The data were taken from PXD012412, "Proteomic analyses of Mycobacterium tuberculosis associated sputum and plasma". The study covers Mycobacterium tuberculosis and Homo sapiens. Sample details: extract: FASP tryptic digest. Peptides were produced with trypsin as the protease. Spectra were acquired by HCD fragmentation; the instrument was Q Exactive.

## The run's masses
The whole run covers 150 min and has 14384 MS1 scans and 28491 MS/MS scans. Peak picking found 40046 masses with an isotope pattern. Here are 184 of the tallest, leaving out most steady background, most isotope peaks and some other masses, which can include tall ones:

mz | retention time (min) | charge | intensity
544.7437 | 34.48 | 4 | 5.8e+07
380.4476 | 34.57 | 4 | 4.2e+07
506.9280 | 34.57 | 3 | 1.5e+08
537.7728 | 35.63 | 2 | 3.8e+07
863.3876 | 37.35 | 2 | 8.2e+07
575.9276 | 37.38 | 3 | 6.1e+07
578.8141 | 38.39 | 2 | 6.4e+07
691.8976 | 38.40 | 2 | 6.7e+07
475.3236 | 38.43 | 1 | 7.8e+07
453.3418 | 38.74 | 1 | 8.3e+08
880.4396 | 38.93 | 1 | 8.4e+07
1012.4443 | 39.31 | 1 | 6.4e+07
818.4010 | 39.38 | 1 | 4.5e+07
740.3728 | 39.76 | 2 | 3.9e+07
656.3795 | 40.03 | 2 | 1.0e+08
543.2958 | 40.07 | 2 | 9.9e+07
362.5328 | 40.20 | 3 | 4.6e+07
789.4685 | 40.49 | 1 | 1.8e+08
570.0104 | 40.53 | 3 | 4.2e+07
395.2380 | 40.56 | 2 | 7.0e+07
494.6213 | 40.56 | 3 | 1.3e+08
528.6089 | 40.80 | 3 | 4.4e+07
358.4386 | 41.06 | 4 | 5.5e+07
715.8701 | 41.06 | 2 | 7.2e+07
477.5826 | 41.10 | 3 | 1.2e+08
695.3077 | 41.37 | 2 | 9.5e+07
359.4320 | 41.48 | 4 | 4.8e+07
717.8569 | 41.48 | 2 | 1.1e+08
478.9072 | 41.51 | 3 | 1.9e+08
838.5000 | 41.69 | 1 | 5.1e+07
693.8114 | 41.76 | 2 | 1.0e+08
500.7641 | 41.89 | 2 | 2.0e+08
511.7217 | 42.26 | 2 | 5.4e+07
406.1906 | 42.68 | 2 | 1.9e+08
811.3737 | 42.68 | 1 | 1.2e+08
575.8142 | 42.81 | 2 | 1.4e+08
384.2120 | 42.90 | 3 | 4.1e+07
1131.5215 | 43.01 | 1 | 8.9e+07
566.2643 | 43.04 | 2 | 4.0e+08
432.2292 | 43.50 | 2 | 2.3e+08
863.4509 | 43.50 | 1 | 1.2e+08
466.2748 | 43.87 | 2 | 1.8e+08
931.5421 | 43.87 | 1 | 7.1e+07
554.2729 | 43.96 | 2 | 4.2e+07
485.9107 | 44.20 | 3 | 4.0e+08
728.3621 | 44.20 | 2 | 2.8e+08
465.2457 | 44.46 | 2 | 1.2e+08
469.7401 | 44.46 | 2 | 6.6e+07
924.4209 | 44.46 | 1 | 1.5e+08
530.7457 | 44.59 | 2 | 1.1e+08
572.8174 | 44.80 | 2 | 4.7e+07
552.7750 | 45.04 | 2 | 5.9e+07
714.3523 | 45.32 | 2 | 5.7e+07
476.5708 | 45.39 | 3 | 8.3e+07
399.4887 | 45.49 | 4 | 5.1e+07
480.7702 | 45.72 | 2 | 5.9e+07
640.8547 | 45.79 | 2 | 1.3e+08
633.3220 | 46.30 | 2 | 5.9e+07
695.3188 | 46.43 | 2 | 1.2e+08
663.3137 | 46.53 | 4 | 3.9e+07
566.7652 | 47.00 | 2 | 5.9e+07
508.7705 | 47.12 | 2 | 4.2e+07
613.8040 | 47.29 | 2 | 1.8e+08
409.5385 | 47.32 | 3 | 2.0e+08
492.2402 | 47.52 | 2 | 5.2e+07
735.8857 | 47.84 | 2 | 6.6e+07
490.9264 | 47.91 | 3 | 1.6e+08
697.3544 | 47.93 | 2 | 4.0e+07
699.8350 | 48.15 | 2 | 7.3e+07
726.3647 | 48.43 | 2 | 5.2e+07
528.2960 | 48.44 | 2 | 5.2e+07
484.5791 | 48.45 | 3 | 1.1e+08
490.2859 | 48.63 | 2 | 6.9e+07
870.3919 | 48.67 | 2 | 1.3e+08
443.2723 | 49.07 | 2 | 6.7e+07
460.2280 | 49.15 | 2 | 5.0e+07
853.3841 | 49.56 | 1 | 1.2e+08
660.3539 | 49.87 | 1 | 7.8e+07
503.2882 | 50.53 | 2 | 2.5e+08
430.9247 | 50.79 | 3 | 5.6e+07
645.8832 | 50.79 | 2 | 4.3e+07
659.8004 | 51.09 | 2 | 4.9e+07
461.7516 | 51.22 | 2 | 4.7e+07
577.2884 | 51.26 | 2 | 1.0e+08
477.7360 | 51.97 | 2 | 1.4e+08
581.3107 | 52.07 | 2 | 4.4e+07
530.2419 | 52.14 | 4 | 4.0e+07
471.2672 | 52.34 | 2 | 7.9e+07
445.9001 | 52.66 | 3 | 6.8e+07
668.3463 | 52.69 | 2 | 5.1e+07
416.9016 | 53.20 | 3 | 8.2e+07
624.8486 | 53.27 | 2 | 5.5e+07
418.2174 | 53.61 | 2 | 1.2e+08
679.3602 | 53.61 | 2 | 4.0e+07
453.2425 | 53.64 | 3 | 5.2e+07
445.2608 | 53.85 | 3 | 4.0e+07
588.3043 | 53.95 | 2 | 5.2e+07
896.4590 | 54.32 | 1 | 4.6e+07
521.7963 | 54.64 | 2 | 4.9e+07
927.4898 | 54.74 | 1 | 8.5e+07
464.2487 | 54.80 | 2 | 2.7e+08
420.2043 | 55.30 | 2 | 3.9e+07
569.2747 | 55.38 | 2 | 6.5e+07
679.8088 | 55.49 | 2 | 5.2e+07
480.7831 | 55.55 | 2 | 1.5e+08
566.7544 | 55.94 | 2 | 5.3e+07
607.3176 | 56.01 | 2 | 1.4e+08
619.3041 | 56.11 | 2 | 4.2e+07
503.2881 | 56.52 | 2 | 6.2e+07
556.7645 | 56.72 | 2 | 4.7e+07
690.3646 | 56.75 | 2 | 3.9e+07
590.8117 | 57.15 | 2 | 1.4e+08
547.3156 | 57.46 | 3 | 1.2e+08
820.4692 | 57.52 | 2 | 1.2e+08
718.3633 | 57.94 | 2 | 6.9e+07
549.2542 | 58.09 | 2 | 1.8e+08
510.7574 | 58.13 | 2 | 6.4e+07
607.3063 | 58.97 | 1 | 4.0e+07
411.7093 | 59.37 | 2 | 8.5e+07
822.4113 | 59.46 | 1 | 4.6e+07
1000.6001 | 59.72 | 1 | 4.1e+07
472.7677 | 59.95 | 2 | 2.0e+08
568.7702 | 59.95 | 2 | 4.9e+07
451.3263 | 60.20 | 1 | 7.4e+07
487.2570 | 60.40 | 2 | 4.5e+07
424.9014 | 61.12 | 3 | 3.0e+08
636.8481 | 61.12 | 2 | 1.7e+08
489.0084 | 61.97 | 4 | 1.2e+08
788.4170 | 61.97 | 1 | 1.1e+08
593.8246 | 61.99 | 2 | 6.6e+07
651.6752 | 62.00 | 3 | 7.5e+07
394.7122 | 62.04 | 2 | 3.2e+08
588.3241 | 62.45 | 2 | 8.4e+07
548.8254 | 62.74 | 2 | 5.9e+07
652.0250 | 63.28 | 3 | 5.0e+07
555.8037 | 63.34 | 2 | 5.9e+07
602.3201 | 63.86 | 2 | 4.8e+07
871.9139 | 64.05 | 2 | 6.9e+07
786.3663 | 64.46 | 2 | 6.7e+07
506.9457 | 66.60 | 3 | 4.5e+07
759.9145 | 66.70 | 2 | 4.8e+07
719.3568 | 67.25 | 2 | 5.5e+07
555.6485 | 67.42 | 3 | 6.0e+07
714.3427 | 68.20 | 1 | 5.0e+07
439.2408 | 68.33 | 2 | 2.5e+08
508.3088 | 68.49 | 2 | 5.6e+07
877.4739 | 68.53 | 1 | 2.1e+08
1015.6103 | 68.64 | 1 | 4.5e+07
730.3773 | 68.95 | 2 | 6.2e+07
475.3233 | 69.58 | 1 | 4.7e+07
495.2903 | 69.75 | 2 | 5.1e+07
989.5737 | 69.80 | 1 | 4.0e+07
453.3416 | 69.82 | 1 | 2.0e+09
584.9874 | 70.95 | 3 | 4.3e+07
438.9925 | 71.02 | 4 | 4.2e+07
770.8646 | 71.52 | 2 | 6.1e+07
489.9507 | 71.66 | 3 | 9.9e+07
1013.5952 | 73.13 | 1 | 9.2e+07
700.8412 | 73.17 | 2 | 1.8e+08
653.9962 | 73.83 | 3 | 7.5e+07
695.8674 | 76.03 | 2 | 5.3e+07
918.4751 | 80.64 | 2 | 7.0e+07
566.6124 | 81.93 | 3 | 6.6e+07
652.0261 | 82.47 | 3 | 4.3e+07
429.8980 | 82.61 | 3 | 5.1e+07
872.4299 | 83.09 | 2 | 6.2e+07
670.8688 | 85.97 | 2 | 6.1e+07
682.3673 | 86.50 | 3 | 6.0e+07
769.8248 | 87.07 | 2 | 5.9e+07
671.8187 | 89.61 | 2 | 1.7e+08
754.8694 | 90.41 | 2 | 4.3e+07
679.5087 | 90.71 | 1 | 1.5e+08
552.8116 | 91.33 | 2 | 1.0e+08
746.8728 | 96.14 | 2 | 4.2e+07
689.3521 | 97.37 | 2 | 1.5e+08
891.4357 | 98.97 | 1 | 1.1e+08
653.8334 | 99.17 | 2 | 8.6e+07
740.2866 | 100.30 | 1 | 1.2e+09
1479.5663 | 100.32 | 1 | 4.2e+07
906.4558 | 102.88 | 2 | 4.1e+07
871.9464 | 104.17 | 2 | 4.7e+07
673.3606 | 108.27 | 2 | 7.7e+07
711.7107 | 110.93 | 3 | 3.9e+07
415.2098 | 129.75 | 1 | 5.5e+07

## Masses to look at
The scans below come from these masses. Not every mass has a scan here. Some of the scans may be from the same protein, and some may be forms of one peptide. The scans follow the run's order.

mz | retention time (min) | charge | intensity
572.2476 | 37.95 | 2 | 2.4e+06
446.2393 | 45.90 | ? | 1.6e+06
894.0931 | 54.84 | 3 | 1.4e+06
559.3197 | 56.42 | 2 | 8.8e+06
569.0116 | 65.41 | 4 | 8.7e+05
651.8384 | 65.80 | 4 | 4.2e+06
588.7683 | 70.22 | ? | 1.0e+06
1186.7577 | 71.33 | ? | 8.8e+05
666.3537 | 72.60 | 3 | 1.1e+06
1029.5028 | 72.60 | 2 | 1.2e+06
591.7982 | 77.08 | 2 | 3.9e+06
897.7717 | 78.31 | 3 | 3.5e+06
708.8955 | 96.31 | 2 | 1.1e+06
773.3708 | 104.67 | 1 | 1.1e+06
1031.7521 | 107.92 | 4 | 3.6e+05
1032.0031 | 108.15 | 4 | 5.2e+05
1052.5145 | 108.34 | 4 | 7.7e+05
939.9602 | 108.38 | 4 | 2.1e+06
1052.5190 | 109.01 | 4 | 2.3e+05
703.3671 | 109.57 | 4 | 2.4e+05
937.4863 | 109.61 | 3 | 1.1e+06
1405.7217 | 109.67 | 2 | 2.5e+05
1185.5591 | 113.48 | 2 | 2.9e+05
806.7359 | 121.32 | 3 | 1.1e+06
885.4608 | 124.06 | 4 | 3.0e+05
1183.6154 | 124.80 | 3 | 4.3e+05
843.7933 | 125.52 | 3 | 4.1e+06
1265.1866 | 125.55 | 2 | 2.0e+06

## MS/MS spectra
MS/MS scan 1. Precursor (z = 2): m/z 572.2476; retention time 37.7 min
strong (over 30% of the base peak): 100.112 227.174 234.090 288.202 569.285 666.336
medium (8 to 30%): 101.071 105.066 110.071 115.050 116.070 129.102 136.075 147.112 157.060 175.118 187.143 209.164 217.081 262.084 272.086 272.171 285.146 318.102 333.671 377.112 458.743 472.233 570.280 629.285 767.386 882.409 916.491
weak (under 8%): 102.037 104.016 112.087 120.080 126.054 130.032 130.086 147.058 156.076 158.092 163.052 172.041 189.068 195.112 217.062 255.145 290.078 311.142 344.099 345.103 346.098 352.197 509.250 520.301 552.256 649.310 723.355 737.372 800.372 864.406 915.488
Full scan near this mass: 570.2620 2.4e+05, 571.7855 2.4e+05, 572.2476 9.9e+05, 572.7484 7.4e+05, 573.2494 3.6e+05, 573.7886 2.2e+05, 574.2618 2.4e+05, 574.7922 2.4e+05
Top candidate: SC(+71.04)DTPPPCPR, 75%; alternatively something unlisted, 25%
Fragment ions:
ion	m/z
y1	175.118
y2	272.171
y4	472.233
y5	569.285
y5^2+	285.146
y6	666.336
y6^2+	333.671
y7	767.386
y8	882.409
b2	262.084
b3	377.112
y1-NH3	158.092
y2-NH3	255.145
y5-NH3	552.256
y6-NH3	649.310
y8-H2O	864.406
a2	234.090
int PP	195.112
int DT	217.081
int C(+71.04)D	290.078
imm(R-NH3)	112.087

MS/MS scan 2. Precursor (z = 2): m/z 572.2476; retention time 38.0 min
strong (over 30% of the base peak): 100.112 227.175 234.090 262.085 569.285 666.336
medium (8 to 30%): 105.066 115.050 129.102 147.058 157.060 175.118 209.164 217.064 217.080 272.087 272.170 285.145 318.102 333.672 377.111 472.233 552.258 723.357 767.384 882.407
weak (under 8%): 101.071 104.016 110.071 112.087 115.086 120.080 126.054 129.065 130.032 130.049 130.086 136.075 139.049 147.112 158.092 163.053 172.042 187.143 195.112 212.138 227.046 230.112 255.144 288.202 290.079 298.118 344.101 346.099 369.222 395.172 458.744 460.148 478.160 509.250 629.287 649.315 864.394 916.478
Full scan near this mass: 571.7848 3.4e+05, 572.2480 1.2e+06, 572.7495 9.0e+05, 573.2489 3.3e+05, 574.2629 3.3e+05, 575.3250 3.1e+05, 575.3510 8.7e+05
Top candidate: SC(+71.04)DTPPPCPR, 75%; alternatively something unlisted, 25%
Fragment ions:
ion	m/z
y1	175.118
y2	272.170
y4	472.233
y5	569.285
y5^2+	285.145
y6	666.336
y6^2+	333.672
y7	767.384
y8	882.407
b2	262.085
b3	377.111
b4	478.160
y1-NH3	158.092
y2-NH3	255.144
y5-NH3	552.258
y6-NH3	649.315
y8-H2O	864.394
b4-H2O	460.148
a2	234.090
int PP	195.112
int DT	217.080
int C(+71.04)D	290.079
int PPPC	395.172
imm(R-NH3)	112.087

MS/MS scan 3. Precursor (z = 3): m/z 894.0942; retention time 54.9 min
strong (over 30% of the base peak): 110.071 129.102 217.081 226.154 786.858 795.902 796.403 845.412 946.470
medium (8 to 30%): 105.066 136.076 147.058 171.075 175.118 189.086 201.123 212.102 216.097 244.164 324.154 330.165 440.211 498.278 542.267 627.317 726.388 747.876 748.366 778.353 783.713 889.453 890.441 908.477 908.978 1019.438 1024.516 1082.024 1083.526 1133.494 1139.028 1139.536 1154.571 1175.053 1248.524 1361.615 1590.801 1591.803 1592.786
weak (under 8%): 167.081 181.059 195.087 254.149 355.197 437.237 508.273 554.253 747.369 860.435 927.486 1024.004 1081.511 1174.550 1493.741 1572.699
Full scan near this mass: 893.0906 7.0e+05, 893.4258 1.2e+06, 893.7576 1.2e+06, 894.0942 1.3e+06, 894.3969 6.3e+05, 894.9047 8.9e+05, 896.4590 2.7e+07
Top candidate: ESEAVEWQQKAQM(+15.99)VQEDLEKTR with an M+2 precursor, 40%; alternatively something unlisted, 60%
Fragment ions:
ion	m/z
y1	175.118
y13	1591.803
y13^2+	796.403
y14^2+	860.435
y17^2+	1082.024
b2	217.081
a2	189.086

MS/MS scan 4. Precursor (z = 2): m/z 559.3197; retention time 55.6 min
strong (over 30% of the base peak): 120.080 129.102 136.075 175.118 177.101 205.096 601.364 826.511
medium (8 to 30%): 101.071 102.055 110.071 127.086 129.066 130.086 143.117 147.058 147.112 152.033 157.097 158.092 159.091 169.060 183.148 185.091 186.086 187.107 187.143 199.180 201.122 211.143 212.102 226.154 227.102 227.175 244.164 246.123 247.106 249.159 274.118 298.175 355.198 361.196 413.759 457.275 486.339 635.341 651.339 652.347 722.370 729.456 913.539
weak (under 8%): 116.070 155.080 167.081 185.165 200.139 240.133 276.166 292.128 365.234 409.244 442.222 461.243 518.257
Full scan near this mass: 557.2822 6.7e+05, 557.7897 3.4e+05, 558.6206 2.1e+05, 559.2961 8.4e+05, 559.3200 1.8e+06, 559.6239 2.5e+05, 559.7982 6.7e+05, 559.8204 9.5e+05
Top candidate: GFSPKDVLVR, 99%
Fragment ions:
ion	m/z
y1	175.118
y4	486.339
y5	601.364
y6	729.456
y6^2+	365.234
y7	826.511
y7^2+	413.759
y8	913.539
y8^2+	457.275
b2	205.096
b3	292.128
y1-NH3	158.092
b3-H2O	274.118
a2	177.101
imm(F)	120.080

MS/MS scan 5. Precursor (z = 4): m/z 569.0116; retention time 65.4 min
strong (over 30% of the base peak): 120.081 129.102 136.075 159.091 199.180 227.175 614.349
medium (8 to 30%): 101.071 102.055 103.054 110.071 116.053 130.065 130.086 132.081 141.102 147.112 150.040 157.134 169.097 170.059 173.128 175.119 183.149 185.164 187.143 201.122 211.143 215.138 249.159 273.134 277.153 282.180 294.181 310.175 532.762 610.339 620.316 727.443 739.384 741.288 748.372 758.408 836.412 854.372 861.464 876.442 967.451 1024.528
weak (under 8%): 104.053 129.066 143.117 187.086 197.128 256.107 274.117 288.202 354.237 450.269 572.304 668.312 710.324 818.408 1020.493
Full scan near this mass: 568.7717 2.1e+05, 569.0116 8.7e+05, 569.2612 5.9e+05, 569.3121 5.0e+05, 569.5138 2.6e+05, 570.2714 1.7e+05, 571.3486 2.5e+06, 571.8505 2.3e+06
Top candidate: WQQGNIFSCSVM(+15.99)HEALHNR, 60%; alternatively something unlisted, 40%
Fragment ions:
ion	m/z
y1	175.119
y5	610.339
y6	739.384
y7	876.442
b6-NH3	710.324
imm(Q)	101.071
imm(E)	102.055
imm(M)	104.053
imm(H)	110.071
imm(F)	120.081
imm(W)	159.091

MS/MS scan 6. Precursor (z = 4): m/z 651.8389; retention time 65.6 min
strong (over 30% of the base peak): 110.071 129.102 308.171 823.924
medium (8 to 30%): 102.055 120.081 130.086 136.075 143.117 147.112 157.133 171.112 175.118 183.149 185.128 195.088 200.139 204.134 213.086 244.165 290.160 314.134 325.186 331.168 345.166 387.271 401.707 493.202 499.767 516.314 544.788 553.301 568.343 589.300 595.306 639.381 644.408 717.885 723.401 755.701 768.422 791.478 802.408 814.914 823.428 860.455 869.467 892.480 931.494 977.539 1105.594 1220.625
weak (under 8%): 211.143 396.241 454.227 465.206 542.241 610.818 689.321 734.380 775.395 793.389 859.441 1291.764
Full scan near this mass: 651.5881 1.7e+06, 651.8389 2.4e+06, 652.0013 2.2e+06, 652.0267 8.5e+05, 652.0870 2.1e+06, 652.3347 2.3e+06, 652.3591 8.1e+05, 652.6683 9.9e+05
Top candidate: KAAFKGDSGGPLLCNNVAHGIVSYGK with an M+1 precursor, 90%
Fragment ions:
ion	m/z
y1	147.112
y2	204.134
y4	454.227
y5	553.301
y7	723.401
y8	860.455
y9	931.494
b2	200.139
y1-H2O	129.102
y1-NH3	130.086
int VAH	308.171
int GGPL	325.186
imm(H)	110.071
imm(F)	120.081
imm(Y)	136.075

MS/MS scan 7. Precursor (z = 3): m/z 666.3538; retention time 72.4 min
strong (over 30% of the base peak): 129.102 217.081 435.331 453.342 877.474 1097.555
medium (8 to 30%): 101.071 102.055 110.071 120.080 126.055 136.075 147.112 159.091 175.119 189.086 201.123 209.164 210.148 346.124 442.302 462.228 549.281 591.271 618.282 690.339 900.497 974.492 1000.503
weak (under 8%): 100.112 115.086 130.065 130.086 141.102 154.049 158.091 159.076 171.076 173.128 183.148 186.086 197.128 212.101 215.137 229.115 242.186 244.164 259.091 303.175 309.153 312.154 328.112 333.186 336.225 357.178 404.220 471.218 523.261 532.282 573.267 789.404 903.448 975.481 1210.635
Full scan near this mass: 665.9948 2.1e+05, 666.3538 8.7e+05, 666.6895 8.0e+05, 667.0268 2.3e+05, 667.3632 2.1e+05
Top candidate: SEELSLKLPPNVVEESAR, 99%
Fragment ions:
ion	m/z
y1	175.119
y3	333.186
y4	462.228
y5	591.271
y6	690.339
y7	789.404
y8	903.448
y9	1000.503
y10	1097.555
y10^2+	549.281
y11	1210.635
b2	217.081
b3	346.124
b8	900.497
y1-NH3	158.091
b3-H2O	328.112
a2	189.086
int PPN	309.153
int LSLK	442.302
imm(E)	102.055

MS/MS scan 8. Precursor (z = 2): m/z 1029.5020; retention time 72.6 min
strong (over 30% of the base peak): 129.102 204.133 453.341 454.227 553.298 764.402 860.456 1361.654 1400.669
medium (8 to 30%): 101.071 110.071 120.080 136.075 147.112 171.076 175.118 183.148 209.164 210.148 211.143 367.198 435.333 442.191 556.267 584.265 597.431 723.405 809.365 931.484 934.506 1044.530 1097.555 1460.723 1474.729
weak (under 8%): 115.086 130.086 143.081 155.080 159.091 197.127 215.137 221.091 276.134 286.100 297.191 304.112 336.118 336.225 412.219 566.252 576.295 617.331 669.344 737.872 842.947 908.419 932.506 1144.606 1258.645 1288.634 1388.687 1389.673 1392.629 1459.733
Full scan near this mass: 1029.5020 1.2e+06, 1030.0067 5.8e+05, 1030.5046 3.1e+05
Top candidate: GDSGGPLLCNNVAHGIVSYGK, 99%
Fragment ions:
ion	m/z
y1	147.112
y2	204.133
y3	367.198
y4	454.227
y5	553.298
y7	723.405
y8	860.456
y9	931.484
y11	1144.606
y12	1258.645
y13	1361.654
y14	1474.729
y14^2+	737.872
y16^2+	842.947
b7	584.265
b15	1392.629
y1-H2O	129.102
y1-NH3	130.086
b7-H2O	566.252
a7	556.267
imm(H)	110.071
imm(Y)	136.075

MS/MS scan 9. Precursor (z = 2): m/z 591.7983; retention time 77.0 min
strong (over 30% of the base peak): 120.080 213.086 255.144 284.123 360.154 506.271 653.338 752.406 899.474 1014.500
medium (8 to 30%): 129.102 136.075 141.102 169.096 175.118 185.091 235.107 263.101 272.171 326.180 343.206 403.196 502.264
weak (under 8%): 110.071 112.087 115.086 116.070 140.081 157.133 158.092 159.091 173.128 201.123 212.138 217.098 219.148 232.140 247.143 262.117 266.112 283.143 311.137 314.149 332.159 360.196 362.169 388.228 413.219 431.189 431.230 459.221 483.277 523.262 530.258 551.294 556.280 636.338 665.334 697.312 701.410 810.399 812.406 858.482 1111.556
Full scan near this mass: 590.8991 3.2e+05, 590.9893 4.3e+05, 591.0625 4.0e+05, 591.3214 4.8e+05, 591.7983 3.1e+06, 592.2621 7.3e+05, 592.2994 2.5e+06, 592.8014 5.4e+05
Top candidate: APDFVFYAPR, 99%
Fragment ions:
ion	m/z
y1	175.118
y2	272.171
y3	343.206
y4	506.271
y5	653.338
y6	752.406
y7	899.474
y8	1014.500
y9	1111.556
y9^2+	556.280
b2	169.096
b3	284.123
b4	431.189
b5	530.258
y1-NH3	158.092
y2-NH3	255.144
y3-NH3	326.180
b3-H2O	266.112
a2	141.102
a4	403.196
a5	502.264
int PD-CO	185.091
int PD	213.086
int FV-CO	219.148
int YA	235.107
int FV	247.143
int DF	263.101
int FY-CO	283.143
int FY	311.137
int YAP	332.159
int PDF	360.154
int DFV	362.169
int PDFV	459.221
imm(R-NH3)	112.087
imm(F)	120.080
imm(Y)	136.075

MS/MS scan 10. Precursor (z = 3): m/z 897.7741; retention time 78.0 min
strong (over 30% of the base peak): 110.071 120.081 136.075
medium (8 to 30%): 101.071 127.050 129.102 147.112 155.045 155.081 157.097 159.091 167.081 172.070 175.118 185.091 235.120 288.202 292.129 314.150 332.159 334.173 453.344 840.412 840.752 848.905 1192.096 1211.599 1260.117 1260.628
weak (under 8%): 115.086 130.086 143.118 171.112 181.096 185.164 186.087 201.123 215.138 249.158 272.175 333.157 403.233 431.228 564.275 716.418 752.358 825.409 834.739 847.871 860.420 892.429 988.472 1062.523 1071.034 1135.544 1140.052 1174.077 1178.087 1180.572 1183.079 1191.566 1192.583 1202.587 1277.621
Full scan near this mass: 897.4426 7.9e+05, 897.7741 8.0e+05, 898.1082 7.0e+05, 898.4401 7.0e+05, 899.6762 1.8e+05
Top candidate: no peptide assigned

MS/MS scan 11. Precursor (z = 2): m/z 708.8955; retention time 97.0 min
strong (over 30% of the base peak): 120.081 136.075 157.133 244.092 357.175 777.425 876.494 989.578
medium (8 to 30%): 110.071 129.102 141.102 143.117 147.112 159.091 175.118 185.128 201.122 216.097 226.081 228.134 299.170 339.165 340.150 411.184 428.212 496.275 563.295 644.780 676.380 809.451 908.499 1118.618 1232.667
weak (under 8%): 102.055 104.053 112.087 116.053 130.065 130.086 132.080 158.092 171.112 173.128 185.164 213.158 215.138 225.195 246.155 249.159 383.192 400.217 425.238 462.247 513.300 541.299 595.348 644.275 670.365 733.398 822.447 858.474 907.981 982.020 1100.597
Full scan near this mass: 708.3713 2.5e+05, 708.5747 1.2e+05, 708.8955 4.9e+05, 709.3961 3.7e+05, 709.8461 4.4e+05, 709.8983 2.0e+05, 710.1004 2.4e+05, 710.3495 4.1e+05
Top candidate: ALNELVTLTCLAR, 99%
Fragment ions:
ion	m/z
y1	175.118
y2	246.155
y4	462.247
y5	563.295
y6	676.380
y7	777.425
y8	876.494
y9	989.578
y10	1118.618
y11	1232.667
b2	185.128
b3	299.170
b4	428.212
b5	541.299
y1-NH3	158.092
b4-NH3	411.184
a2	157.133
a4	400.217
a5	513.300
int VT-CO	173.128
int LV-CO	185.164
int VT	201.122
int LV	213.158
int TL	215.138
int NE-CO	216.097
int NE-H2O	226.081
int LN	228.134
int NE	244.092
int LNE-H2O	339.165
int LNE	357.175
imm(E)	102.055
imm(R-NH3)	112.087

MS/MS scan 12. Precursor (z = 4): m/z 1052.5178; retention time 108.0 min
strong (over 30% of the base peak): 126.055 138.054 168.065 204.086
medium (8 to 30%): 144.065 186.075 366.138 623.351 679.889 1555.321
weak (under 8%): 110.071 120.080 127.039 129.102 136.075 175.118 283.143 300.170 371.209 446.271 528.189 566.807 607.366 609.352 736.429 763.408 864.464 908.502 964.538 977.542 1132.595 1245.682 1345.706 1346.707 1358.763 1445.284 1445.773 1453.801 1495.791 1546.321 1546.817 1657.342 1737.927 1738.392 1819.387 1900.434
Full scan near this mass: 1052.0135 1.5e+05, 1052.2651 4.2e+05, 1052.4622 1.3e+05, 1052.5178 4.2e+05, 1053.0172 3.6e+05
Top candidate: LSLHRPALEDLLLGSEAN(+1298.48)LTCTLTGLR with an M+2 precursor, 90%
Fragment ions:
ion	m/z
y1	175.118
y4	446.271
y7	763.408
y8	864.464
y9	977.542
b5	607.366
b10	1132.595
b10^2+	566.807
b11	1245.682
b11^2+	623.351
b12	1358.763
b12^2+	679.889
b13^2+	736.429
b17^2+	908.502
HexNAc fragment	138.054
HexNAc fragment	144.065
HexNAc-2H2O	168.065
HexNAc-H2O	186.075
HexNAc	204.086
HexHexNAc	366.138
Hex2HexNAc	528.189
Y0^2+	1453.801
Y1^2+	1555.321
Y3^2+	1737.927
imm(H)	110.071

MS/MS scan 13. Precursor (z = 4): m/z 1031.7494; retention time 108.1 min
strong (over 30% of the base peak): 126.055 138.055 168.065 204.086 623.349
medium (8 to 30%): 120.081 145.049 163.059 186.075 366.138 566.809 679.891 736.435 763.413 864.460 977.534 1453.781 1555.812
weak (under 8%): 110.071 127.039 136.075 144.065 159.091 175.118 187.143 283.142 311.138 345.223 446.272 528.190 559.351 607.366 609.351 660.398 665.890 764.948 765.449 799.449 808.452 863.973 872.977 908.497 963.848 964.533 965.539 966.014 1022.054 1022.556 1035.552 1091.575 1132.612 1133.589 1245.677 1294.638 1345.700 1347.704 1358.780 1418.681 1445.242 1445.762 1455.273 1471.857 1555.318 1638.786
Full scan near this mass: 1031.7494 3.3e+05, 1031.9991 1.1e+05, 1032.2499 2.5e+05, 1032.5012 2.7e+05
Top candidate: LSLHRPALEDLLLGSEAN(+1216.42)LTCTLTGLR with an M+1 precursor, 90%
Fragment ions:
ion	m/z
y1	175.118
y3	345.223
y4	446.272
y5	559.351
y6	660.398
y7	763.413
y8	864.460
y9	977.534
y10	1091.575
b5	607.366
b10	1132.612
b10^2+	566.809
b11	1245.677
b11^2+	623.349
b12	1358.780
b12^2+	679.891
b13	1471.857
b13^2+	736.435
b14^2+	764.948
b15^2+	808.452
b16^2+	872.977
b17^2+	908.497
b18^2+	965.539
b19^2+	1022.054
y14-NH3	1418.681
b15-H2O^2+	799.449
b16-H2O^2+	863.973
HexNAc fragment	138.055
HexNAc fragment	144.065
HexNAc-2H2O	168.065
HexNAc-H2O	186.075
HexNAc	204.086
HexHexNAc	366.138
Hex2HexNAc	528.190
Y0^2+	1453.781
Y1^2+	1555.318
imm(H)	110.071
b14^2+ iso1	765.449
b19^2+ iso1	1022.556
Y1^2+ iso1	1555.812

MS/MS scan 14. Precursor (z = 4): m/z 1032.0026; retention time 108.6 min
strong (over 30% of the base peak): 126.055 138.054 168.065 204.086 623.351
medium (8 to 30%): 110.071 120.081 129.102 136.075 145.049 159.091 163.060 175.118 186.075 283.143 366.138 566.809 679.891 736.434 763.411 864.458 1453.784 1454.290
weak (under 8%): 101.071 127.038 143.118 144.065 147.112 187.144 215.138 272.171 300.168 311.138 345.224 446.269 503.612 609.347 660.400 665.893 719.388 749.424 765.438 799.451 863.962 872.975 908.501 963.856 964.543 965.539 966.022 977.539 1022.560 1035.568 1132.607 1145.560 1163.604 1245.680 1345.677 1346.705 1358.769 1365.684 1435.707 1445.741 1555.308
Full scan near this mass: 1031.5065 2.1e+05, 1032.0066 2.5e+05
Top candidate: LSLHRPALEDLLLGSEAN(+1216.42)LTCTLTGLR with an M+2 precursor, 90%
Fragment ions:
ion	m/z
y1	175.118
y3	345.224
y4	446.269
y6	660.400
y7	763.411
y8	864.458
y9	977.539
y14	1435.707
b10	1132.607
b10^2+	566.809
b11	1245.680
b11^2+	623.351
b12	1358.769
b12^2+	679.891
b13^2+	736.434
b16^2+	872.975
b17^2+	908.501
b15-H2O^2+	799.451
b16-H2O^2+	863.962
HexNAc fragment	138.054
HexNAc fragment	144.065
HexNAc-2H2O	168.065
HexNAc-H2O	186.075
HexNAc	204.086
HexHexNAc	366.138
Y0^2+	1453.784
Y1^2+	1555.308
int LT-CO	187.144
int LT	215.138
imm(H)	110.071
Y0^2+ iso1	1454.290

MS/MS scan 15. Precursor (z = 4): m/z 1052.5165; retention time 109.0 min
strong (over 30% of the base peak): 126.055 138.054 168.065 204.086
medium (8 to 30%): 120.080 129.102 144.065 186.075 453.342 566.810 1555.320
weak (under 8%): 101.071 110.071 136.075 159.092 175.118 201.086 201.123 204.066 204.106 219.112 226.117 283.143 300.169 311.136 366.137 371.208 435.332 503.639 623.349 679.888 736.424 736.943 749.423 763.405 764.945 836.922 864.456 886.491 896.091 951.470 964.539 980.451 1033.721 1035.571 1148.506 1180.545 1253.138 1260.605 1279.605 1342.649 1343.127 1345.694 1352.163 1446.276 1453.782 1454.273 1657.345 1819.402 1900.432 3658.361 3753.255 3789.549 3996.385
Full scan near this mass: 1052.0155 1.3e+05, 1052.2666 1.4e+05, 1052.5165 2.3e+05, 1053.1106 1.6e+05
Top candidate: LSLHRPALEDLLLGSEAN(+1298.48)LTCTLTGLR with an M+2 precursor, 90%
Fragment ions:
ion	m/z
y1	175.118
y7	763.405
y8	864.456
b2	201.123
b10^2+	566.810
b11^2+	623.349
b12^2+	679.888
b13^2+	736.424
b14^2+	764.945
HexNAc fragment	138.054
HexNAc fragment	144.065
HexNAc-2H2O	168.065
HexNAc-H2O	186.075
HexNAc	204.086
HexHexNAc	366.137
Y0^2+	1453.782
Y1^2+	1555.320
int EA	201.086
imm(H)	110.071
Y0^2+ iso1	1454.273

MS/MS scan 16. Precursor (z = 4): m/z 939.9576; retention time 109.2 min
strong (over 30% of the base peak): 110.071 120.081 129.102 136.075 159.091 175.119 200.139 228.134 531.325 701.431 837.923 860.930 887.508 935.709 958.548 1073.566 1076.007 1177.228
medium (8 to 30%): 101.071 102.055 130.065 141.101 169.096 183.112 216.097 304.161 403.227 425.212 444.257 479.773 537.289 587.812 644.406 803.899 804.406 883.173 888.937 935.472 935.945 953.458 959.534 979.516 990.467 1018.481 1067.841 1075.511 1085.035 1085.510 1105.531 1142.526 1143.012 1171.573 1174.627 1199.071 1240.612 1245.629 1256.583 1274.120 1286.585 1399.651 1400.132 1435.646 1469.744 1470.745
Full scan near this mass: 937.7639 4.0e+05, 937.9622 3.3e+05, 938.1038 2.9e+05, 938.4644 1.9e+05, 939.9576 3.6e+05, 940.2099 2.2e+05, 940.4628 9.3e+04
Top candidate: NLSQILSDREEIAHNMQ(+0.98)STLDDATDAWGIKVER, 55%; alternatively NLSQILSDREEIAHNMQSTLDDATDAWGIKVER with an M+1 precursor, 30%; alternatively something unlisted, 15%
Fragment ions for the leading candidate:
ion	m/z
y1	175.119
y2	304.161
y3	403.227
y4	531.325
y5	644.406
y6	701.431
y7	887.508
y7^2+	444.257
y8	958.548
y8^2+	479.773
y9	1073.566
y9^2+	537.289
y10	1174.627
y10^2+	587.812
y16^2+	888.937
y17^2+	953.458
y19^2+	1076.007
y28^3+	1067.841
y29^3+	1105.531
y31^3+	1177.228
y31^4+	883.173
b2	228.134
b13	1469.744
b14^2+	803.899
b15^2+	860.930
b21^2+	1199.071
b22^2+	1256.583
b25^2+	1400.132
b26^2+	1435.646
b4-H2O	425.212
a2	200.139
parent-NH3^4+	935.709
int SQ	216.097
imm(Q)	101.071
imm(E)	102.055
imm(H)	110.071
imm(W)	159.091
b14^2+ iso1	804.406
b13 iso1	1470.745

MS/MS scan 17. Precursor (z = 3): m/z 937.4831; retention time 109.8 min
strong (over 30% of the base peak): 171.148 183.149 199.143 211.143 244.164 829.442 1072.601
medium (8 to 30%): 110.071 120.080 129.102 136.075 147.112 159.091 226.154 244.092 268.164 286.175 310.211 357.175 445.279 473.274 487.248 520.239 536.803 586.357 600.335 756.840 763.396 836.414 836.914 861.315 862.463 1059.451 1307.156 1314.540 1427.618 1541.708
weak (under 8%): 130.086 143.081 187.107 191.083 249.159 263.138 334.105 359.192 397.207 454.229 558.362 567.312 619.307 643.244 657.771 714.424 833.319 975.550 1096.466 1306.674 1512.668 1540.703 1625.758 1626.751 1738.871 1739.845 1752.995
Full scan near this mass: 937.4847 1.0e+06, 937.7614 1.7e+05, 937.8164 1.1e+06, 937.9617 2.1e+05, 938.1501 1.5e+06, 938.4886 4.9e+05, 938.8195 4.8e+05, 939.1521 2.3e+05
Top candidate: VVSMDENFHPLNELIPLVYIQDPK, 99%
Fragment ions:
ion	m/z
y1	147.112
y2	244.164
y3	359.192
y4	487.248
y5	600.335
y6	763.396
y7	862.463
y8	975.550
y9	1072.601
y9^2+	536.803
b2	199.143
b3	286.175
b9	1059.451
b13	1512.668
b13^2+	756.840
b14	1625.758
y1-H2O	129.102
y1-NH3	130.086
y2-H2O	226.154
b3-H2O	268.164
a2	171.148
int PL-CO	183.149
int VS	187.107
int PL	211.143
int EN	244.092
int VY	263.138
int PLV	310.211
int SMD	334.105
int LNE	357.175
int PLNE	454.229
int PLVY	473.274
int YIQD	520.239
int PLNEL	567.312
int PLVYI	586.357
imm(H)	110.071
imm(F)	120.080
imm(Y)	136.075
b14 iso1	1626.751

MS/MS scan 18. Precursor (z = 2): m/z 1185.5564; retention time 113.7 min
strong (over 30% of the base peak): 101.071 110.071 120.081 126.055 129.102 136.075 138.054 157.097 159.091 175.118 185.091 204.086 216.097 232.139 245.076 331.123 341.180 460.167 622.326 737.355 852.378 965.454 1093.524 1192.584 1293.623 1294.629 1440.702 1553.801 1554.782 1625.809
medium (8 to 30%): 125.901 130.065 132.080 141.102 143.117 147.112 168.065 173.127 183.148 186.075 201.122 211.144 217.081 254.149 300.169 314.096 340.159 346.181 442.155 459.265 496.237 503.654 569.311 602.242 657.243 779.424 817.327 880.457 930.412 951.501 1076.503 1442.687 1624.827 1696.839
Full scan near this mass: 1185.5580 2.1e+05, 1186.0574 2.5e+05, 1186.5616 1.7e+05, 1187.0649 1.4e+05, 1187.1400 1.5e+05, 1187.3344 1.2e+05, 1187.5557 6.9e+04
Top candidate: SQDESGAAAIFTVQLDDYLNGR, 99%
Fragment ions:
ion	m/z
y1	175.118
y2	232.139
y3	346.181
y4	459.265
y5	622.326
y6	737.355
y7	852.378
y8	965.454
y9	1093.524
y10	1192.584
y11	1293.623
y12	1440.702
y13	1553.801
y14	1624.827
b2	216.097
b3	331.123
b4	460.167
b9	817.327
b10	930.412
y9-NH3	1076.503
b3-NH3	314.096
b4-H2O	442.155
b7-H2O	657.243
int TV-CO	173.127
int TV	201.122
int ES	217.081
int DE	245.076
imm(Q)	101.071
imm(F)	120.081
imm(Y)	136.075
y11 iso1	1294.629

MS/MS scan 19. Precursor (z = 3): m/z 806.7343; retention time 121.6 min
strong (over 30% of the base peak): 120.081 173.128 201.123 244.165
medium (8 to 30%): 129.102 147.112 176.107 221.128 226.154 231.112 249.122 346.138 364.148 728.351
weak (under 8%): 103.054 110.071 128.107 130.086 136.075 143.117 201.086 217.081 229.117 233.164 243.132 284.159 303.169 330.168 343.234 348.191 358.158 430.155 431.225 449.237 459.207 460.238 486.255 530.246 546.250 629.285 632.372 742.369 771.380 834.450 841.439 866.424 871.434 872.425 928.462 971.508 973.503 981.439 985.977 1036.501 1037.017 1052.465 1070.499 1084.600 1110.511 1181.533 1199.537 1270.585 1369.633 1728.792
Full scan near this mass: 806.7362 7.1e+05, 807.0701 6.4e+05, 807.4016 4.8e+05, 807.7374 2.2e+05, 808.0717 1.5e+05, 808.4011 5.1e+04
Top candidate: SLFTDLEAENDVLHCVAFAVPK, 99%
Fragment ions:
ion	m/z
y1	147.112
y2	244.165
y3	343.234
y6	632.372
y8	834.450
y9	971.508
y9^2+	486.255
y10	1084.600
y14^2+	771.380
y16^2+	871.434
b2	201.123
b3	348.191
b4	449.237
y1-H2O	129.102
y1-NH3	130.086
y2-H2O	226.154
b4-H2O	431.225
b5-H2O	546.250
a2	173.128
int EA	201.086
int TD	217.081
int FT-CO	221.128
int DL	229.117
int FT-H2O	231.112
int LE	243.132
int FT	249.122
int FTD-H2O	346.138
int DLE	358.158
int FTD	364.148
int AEND	430.155
int TDLE	459.207
imm(H)	110.071
imm(F)	120.081

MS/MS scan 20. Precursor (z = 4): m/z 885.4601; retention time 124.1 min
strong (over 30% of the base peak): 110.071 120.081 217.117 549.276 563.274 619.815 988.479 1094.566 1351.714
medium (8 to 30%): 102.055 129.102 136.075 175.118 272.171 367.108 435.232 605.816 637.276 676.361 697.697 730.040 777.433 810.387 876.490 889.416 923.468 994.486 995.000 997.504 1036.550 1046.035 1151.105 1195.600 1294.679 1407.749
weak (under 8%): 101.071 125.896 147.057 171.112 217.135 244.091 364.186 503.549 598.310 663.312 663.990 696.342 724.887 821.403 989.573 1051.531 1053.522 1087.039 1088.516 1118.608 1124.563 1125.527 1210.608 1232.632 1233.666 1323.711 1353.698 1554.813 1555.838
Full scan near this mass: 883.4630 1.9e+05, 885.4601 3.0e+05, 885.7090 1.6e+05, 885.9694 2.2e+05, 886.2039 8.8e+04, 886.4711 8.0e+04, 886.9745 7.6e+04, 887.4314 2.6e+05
Top candidate: SGNTFRPEVHLLPPPSEELALNELVTLTCLAR with a sodium ion in place of a proton (+21.982 Da) (unlocalised), 40%; alternatively something unlisted, 60%
Fragment ions:
ion	m/z
y1	175.118
y7	777.433
y8	876.490
y9	989.573
y18^2+	997.504
y19^2+	1046.035
y20^2+	1094.566
y21^2+	1151.105
b6	663.312
b8	889.416
b9	988.479
b10	1125.527
b10^2+	563.274
b11^2+	619.815
b12	1351.714
b12^2+	676.361
b13^2+	724.887
b18^2+	994.486
a12	1323.711
int PPPSEE	637.276
imm(E)	102.055
imm(H)	110.071
imm(F)	120.081

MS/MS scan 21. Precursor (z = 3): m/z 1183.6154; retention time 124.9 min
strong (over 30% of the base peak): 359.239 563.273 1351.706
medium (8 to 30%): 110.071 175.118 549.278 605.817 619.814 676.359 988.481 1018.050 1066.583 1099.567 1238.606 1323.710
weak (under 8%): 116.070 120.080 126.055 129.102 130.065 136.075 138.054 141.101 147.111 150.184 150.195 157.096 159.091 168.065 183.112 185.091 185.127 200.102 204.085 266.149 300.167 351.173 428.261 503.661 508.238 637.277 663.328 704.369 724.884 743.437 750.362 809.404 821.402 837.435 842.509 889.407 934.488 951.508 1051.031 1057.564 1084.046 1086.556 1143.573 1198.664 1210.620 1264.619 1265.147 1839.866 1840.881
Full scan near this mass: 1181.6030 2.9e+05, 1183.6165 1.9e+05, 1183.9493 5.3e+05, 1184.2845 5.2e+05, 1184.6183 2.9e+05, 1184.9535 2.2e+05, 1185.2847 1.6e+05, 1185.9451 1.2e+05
Top candidate: SGNTFRPEVHLLPPPSEELALNELVTLTC(+31.99)LAR, 35%; alternatively something unlisted, 65%
Fragment ions:
ion	m/z
y1	175.118
y3	359.239
y7	809.404
y20^2+	1099.567
b6	663.328
b8	889.407
b9	988.481
b10^2+	563.273
b11	1238.606
b11^2+	619.814
b12	1351.706
b12^2+	676.359
b13^2+	724.884
b19^2+	1051.031
b20^2+	1086.556
y15-NH3^2+	837.435
a11	1210.620
a12	1323.710
int PS-CO	157.096
int PS	185.091
int LA	185.127
int PPPSE	508.238
int PPPSEE	637.277
imm(H)	110.071
imm(F)	120.080

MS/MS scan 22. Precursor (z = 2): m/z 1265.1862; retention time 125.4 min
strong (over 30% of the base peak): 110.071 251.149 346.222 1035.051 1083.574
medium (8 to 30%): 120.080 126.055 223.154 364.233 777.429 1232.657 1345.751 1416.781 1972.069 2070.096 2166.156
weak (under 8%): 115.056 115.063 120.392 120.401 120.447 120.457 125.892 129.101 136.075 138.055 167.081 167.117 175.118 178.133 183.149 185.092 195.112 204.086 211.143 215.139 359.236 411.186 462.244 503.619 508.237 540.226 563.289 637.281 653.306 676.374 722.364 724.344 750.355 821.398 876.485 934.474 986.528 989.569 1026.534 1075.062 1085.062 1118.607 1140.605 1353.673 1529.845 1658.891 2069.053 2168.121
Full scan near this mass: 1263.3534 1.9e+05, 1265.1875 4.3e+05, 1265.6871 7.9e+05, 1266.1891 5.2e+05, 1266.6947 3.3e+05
Compared with scan 11, the neutral mass is about 1112.58 Da heavier. The peaks in common include scan 11's y4, y5, y6, y7, y8, y9, y10 and y11.
Top candidate: HLLPPPSEELALNELVTLTCLAR, 99%
Fragment ions:
ion	m/z
y1	175.118
y3	359.236
y4	462.244
y5	563.289
y6	676.374
y7	777.429
y8	876.485
y9	989.569
y10	1118.607
y11	1232.657
y12	1345.751
y13	1416.781
y14	1529.845
y15	1658.891
y18	1972.069
y18^2+	986.528
y19	2069.053
y19^2+	1035.051
y20	2166.156
y20^2+	1083.574
b2	251.149
b3	364.233
y19-NH3^2+	1026.534
y20-NH3^2+	1075.062
b3-H2O	346.222
a2	223.154
int PS-H2O	167.081
int PP-CO	167.117
int LP-CO	183.149
int PS	185.092
int PP	195.112
int LP	211.143
int TL	215.139
int PPSE	411.186
int PPPSE	508.237
int PPSEE	540.226
int PPPSEE	637.281
int PPSEEL	653.306
imm(H)	110.071

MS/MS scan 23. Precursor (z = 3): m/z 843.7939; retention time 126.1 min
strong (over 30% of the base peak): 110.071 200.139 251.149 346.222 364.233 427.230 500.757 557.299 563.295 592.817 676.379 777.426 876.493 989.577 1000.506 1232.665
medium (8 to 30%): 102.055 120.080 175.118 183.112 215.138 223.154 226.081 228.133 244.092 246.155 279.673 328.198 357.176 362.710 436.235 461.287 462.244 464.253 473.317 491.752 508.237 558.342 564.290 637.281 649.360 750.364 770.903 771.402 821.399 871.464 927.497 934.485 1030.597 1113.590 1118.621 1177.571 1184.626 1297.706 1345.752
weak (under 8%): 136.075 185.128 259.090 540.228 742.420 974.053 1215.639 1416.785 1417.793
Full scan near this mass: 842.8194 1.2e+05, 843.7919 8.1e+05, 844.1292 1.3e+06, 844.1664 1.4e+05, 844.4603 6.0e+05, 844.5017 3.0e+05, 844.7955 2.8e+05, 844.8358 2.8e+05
Same neutral mass as scan 22, at another charge. The peaks in common include that scan's y6, y7, y8, y9, y10, y11, y12 and y13.
Top candidate: HLLPPPSEELALNELVTLTCLAR, 99%
Fragment ions:
ion	m/z
y1	175.118
y2	246.155
y4	462.244
y5	563.295
y6	676.379
y7	777.426
y8	876.493
y9	989.577
y10	1118.621
y11	1232.665
y12	1345.752
y13	1416.785
b2	251.149
b3	364.233
b4	461.287
b5	558.342
b5^2+	279.673
b6^2+	328.198
b7	742.420
b8	871.464
b8^2+	436.235
b9	1000.506
b9^2+	500.757
b10	1113.590
b10^2+	557.299
b11	1184.626
b11^2+	592.817
b12	1297.706
b12^2+	649.360
b14^2+	770.903
b17^2+	927.497
y11-NH3	1215.639
b3-H2O	346.222
b7-H2O^2+	362.710
b8-H2O^2+	427.230
b9-H2O^2+	491.752
a2	223.154
int LA	185.128
int LN-CO	200.139
int TL	215.138
int NE-H2O	226.081
int LN	228.133
int NE	244.092
int EE	259.090
int LNE	357.176
int PPPSE	508.237
int PPSEE	540.228
int PPPSEE	637.281
imm(E)	102.055
imm(H)	110.071
b14^2+ iso1	771.402
y13 iso1	1417.793

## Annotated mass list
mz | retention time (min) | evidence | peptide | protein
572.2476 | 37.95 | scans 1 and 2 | SC(+71.04)DTPPPCPR (uncertain) | IGHG3, if the peptide is right
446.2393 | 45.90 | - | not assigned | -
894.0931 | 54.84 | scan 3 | ESEAVEWQQKAQM(+15.99)VQEDLEKTR with an M+2 precursor (only a guess) | MSN, if the peptide is right
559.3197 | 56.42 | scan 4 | GFSPKDVLVR | Immunoglobulin alpha-2 heavy chain (P0DOX2) (or a close relative)
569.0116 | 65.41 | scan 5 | WQQGNIFSCSVM(+15.99)HEALHNR (uncertain) | IGHG3, if the peptide is right
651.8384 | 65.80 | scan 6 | KAAFKGDSGGPLLCNNVAHGIVSYGK with an M+1 precursor | CTSG
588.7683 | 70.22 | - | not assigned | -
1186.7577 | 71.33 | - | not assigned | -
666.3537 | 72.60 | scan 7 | SEELSLKLPPNVVEESAR | A2M
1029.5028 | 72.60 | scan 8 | GDSGGPLLCNNVAHGIVSYGK | CTSG
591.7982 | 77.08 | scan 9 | APDFVFYAPR | MSN (or a close relative)
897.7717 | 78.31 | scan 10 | not assigned | -
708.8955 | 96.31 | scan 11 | ALNELVTLTCLAR | Immunoglobulin alpha-2 heavy chain (P0DOX2) (or a close relative)
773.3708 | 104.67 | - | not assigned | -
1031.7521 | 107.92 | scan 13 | LSLHRPALEDLLLGSEAN(+1216.42)LTCTLTGLR with an M+1 precursor | Immunoglobulin alpha-2 heavy chain (P0DOX2) (or a close relative)
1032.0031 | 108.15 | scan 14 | LSLHRPALEDLLLGSEAN(+1216.42)LTCTLTGLR with an M+2 precursor | Immunoglobulin alpha-2 heavy chain (P0DOX2) (or a close relative)
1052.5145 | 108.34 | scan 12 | LSLHRPALEDLLLGSEAN(+1298.48)LTCTLTGLR with an M+2 precursor | Immunoglobulin alpha-2 heavy chain (P0DOX2) (or a close relative)
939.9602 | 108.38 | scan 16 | NLSQILSDREEIAHNMQ(+0.98)STLDDATDAWGIKVER (modification uncertain) | STOM
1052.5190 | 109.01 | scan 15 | LSLHRPALEDLLLGSEAN(+1298.48)LTCTLTGLR with an M+2 precursor | Immunoglobulin alpha-2 heavy chain (P0DOX2) (or a close relative)
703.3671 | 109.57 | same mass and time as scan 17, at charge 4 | VVSMDENFHPLNELIPLVYIQDPK | A2M
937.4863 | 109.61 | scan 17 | VVSMDENFHPLNELIPLVYIQDPK | A2M
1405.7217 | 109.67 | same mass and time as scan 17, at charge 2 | VVSMDENFHPLNELIPLVYIQDPK | A2M
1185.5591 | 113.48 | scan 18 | SQDESGAAAIFTVQLDDYLNGR | GSN
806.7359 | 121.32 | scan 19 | SLFTDLEAENDVLHCVAFAVPK | A2M
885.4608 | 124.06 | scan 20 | SGNTFRPEVHLLPPPSEELALNELVTLTCLAR with a sodium ion in place of a proton (+21.982 Da) (unlocalised) (only a guess) | Immunoglobulin alpha-2 heavy chain (P0DOX2) (or a close relative), if the peptide is right
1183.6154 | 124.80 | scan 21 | SGNTFRPEVHLLPPPSEELALNELVTLTC(+31.99)LAR (only a guess) | Immunoglobulin alpha-2 heavy chain (P0DOX2) (or a close relative), if the peptide is right
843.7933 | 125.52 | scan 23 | HLLPPPSEELALNELVTLTCLAR | Immunoglobulin alpha-2 heavy chain (P0DOX2) (or a close relative)
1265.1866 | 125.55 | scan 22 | HLLPPPSEELALNELVTLTCLAR | Immunoglobulin alpha-2 heavy chain (P0DOX2) (or a close relative)

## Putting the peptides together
- Scans 4, 11, 12, 13, 14, 15, 22 and 23: 4 peptides of Immunoglobulin alpha-2 heavy chain (P0DOX2). These scans cover residues 229-255 and 333-365 of its 455 residues. Each could also come from a close relative. Scans 20 and 21 may belong here too.
- Scans 6 and 8: 2 peptides of Cathepsin G (CTSG, P08311). These scans cover residues 194-219 of its 255 residues.
- Scans 7, 17 and 19: 3 peptides of Alpha-2-macroglobulin (A2M, P01023). These scans cover residues 72-93, 148-171 and 928-945 of its 1474 residues.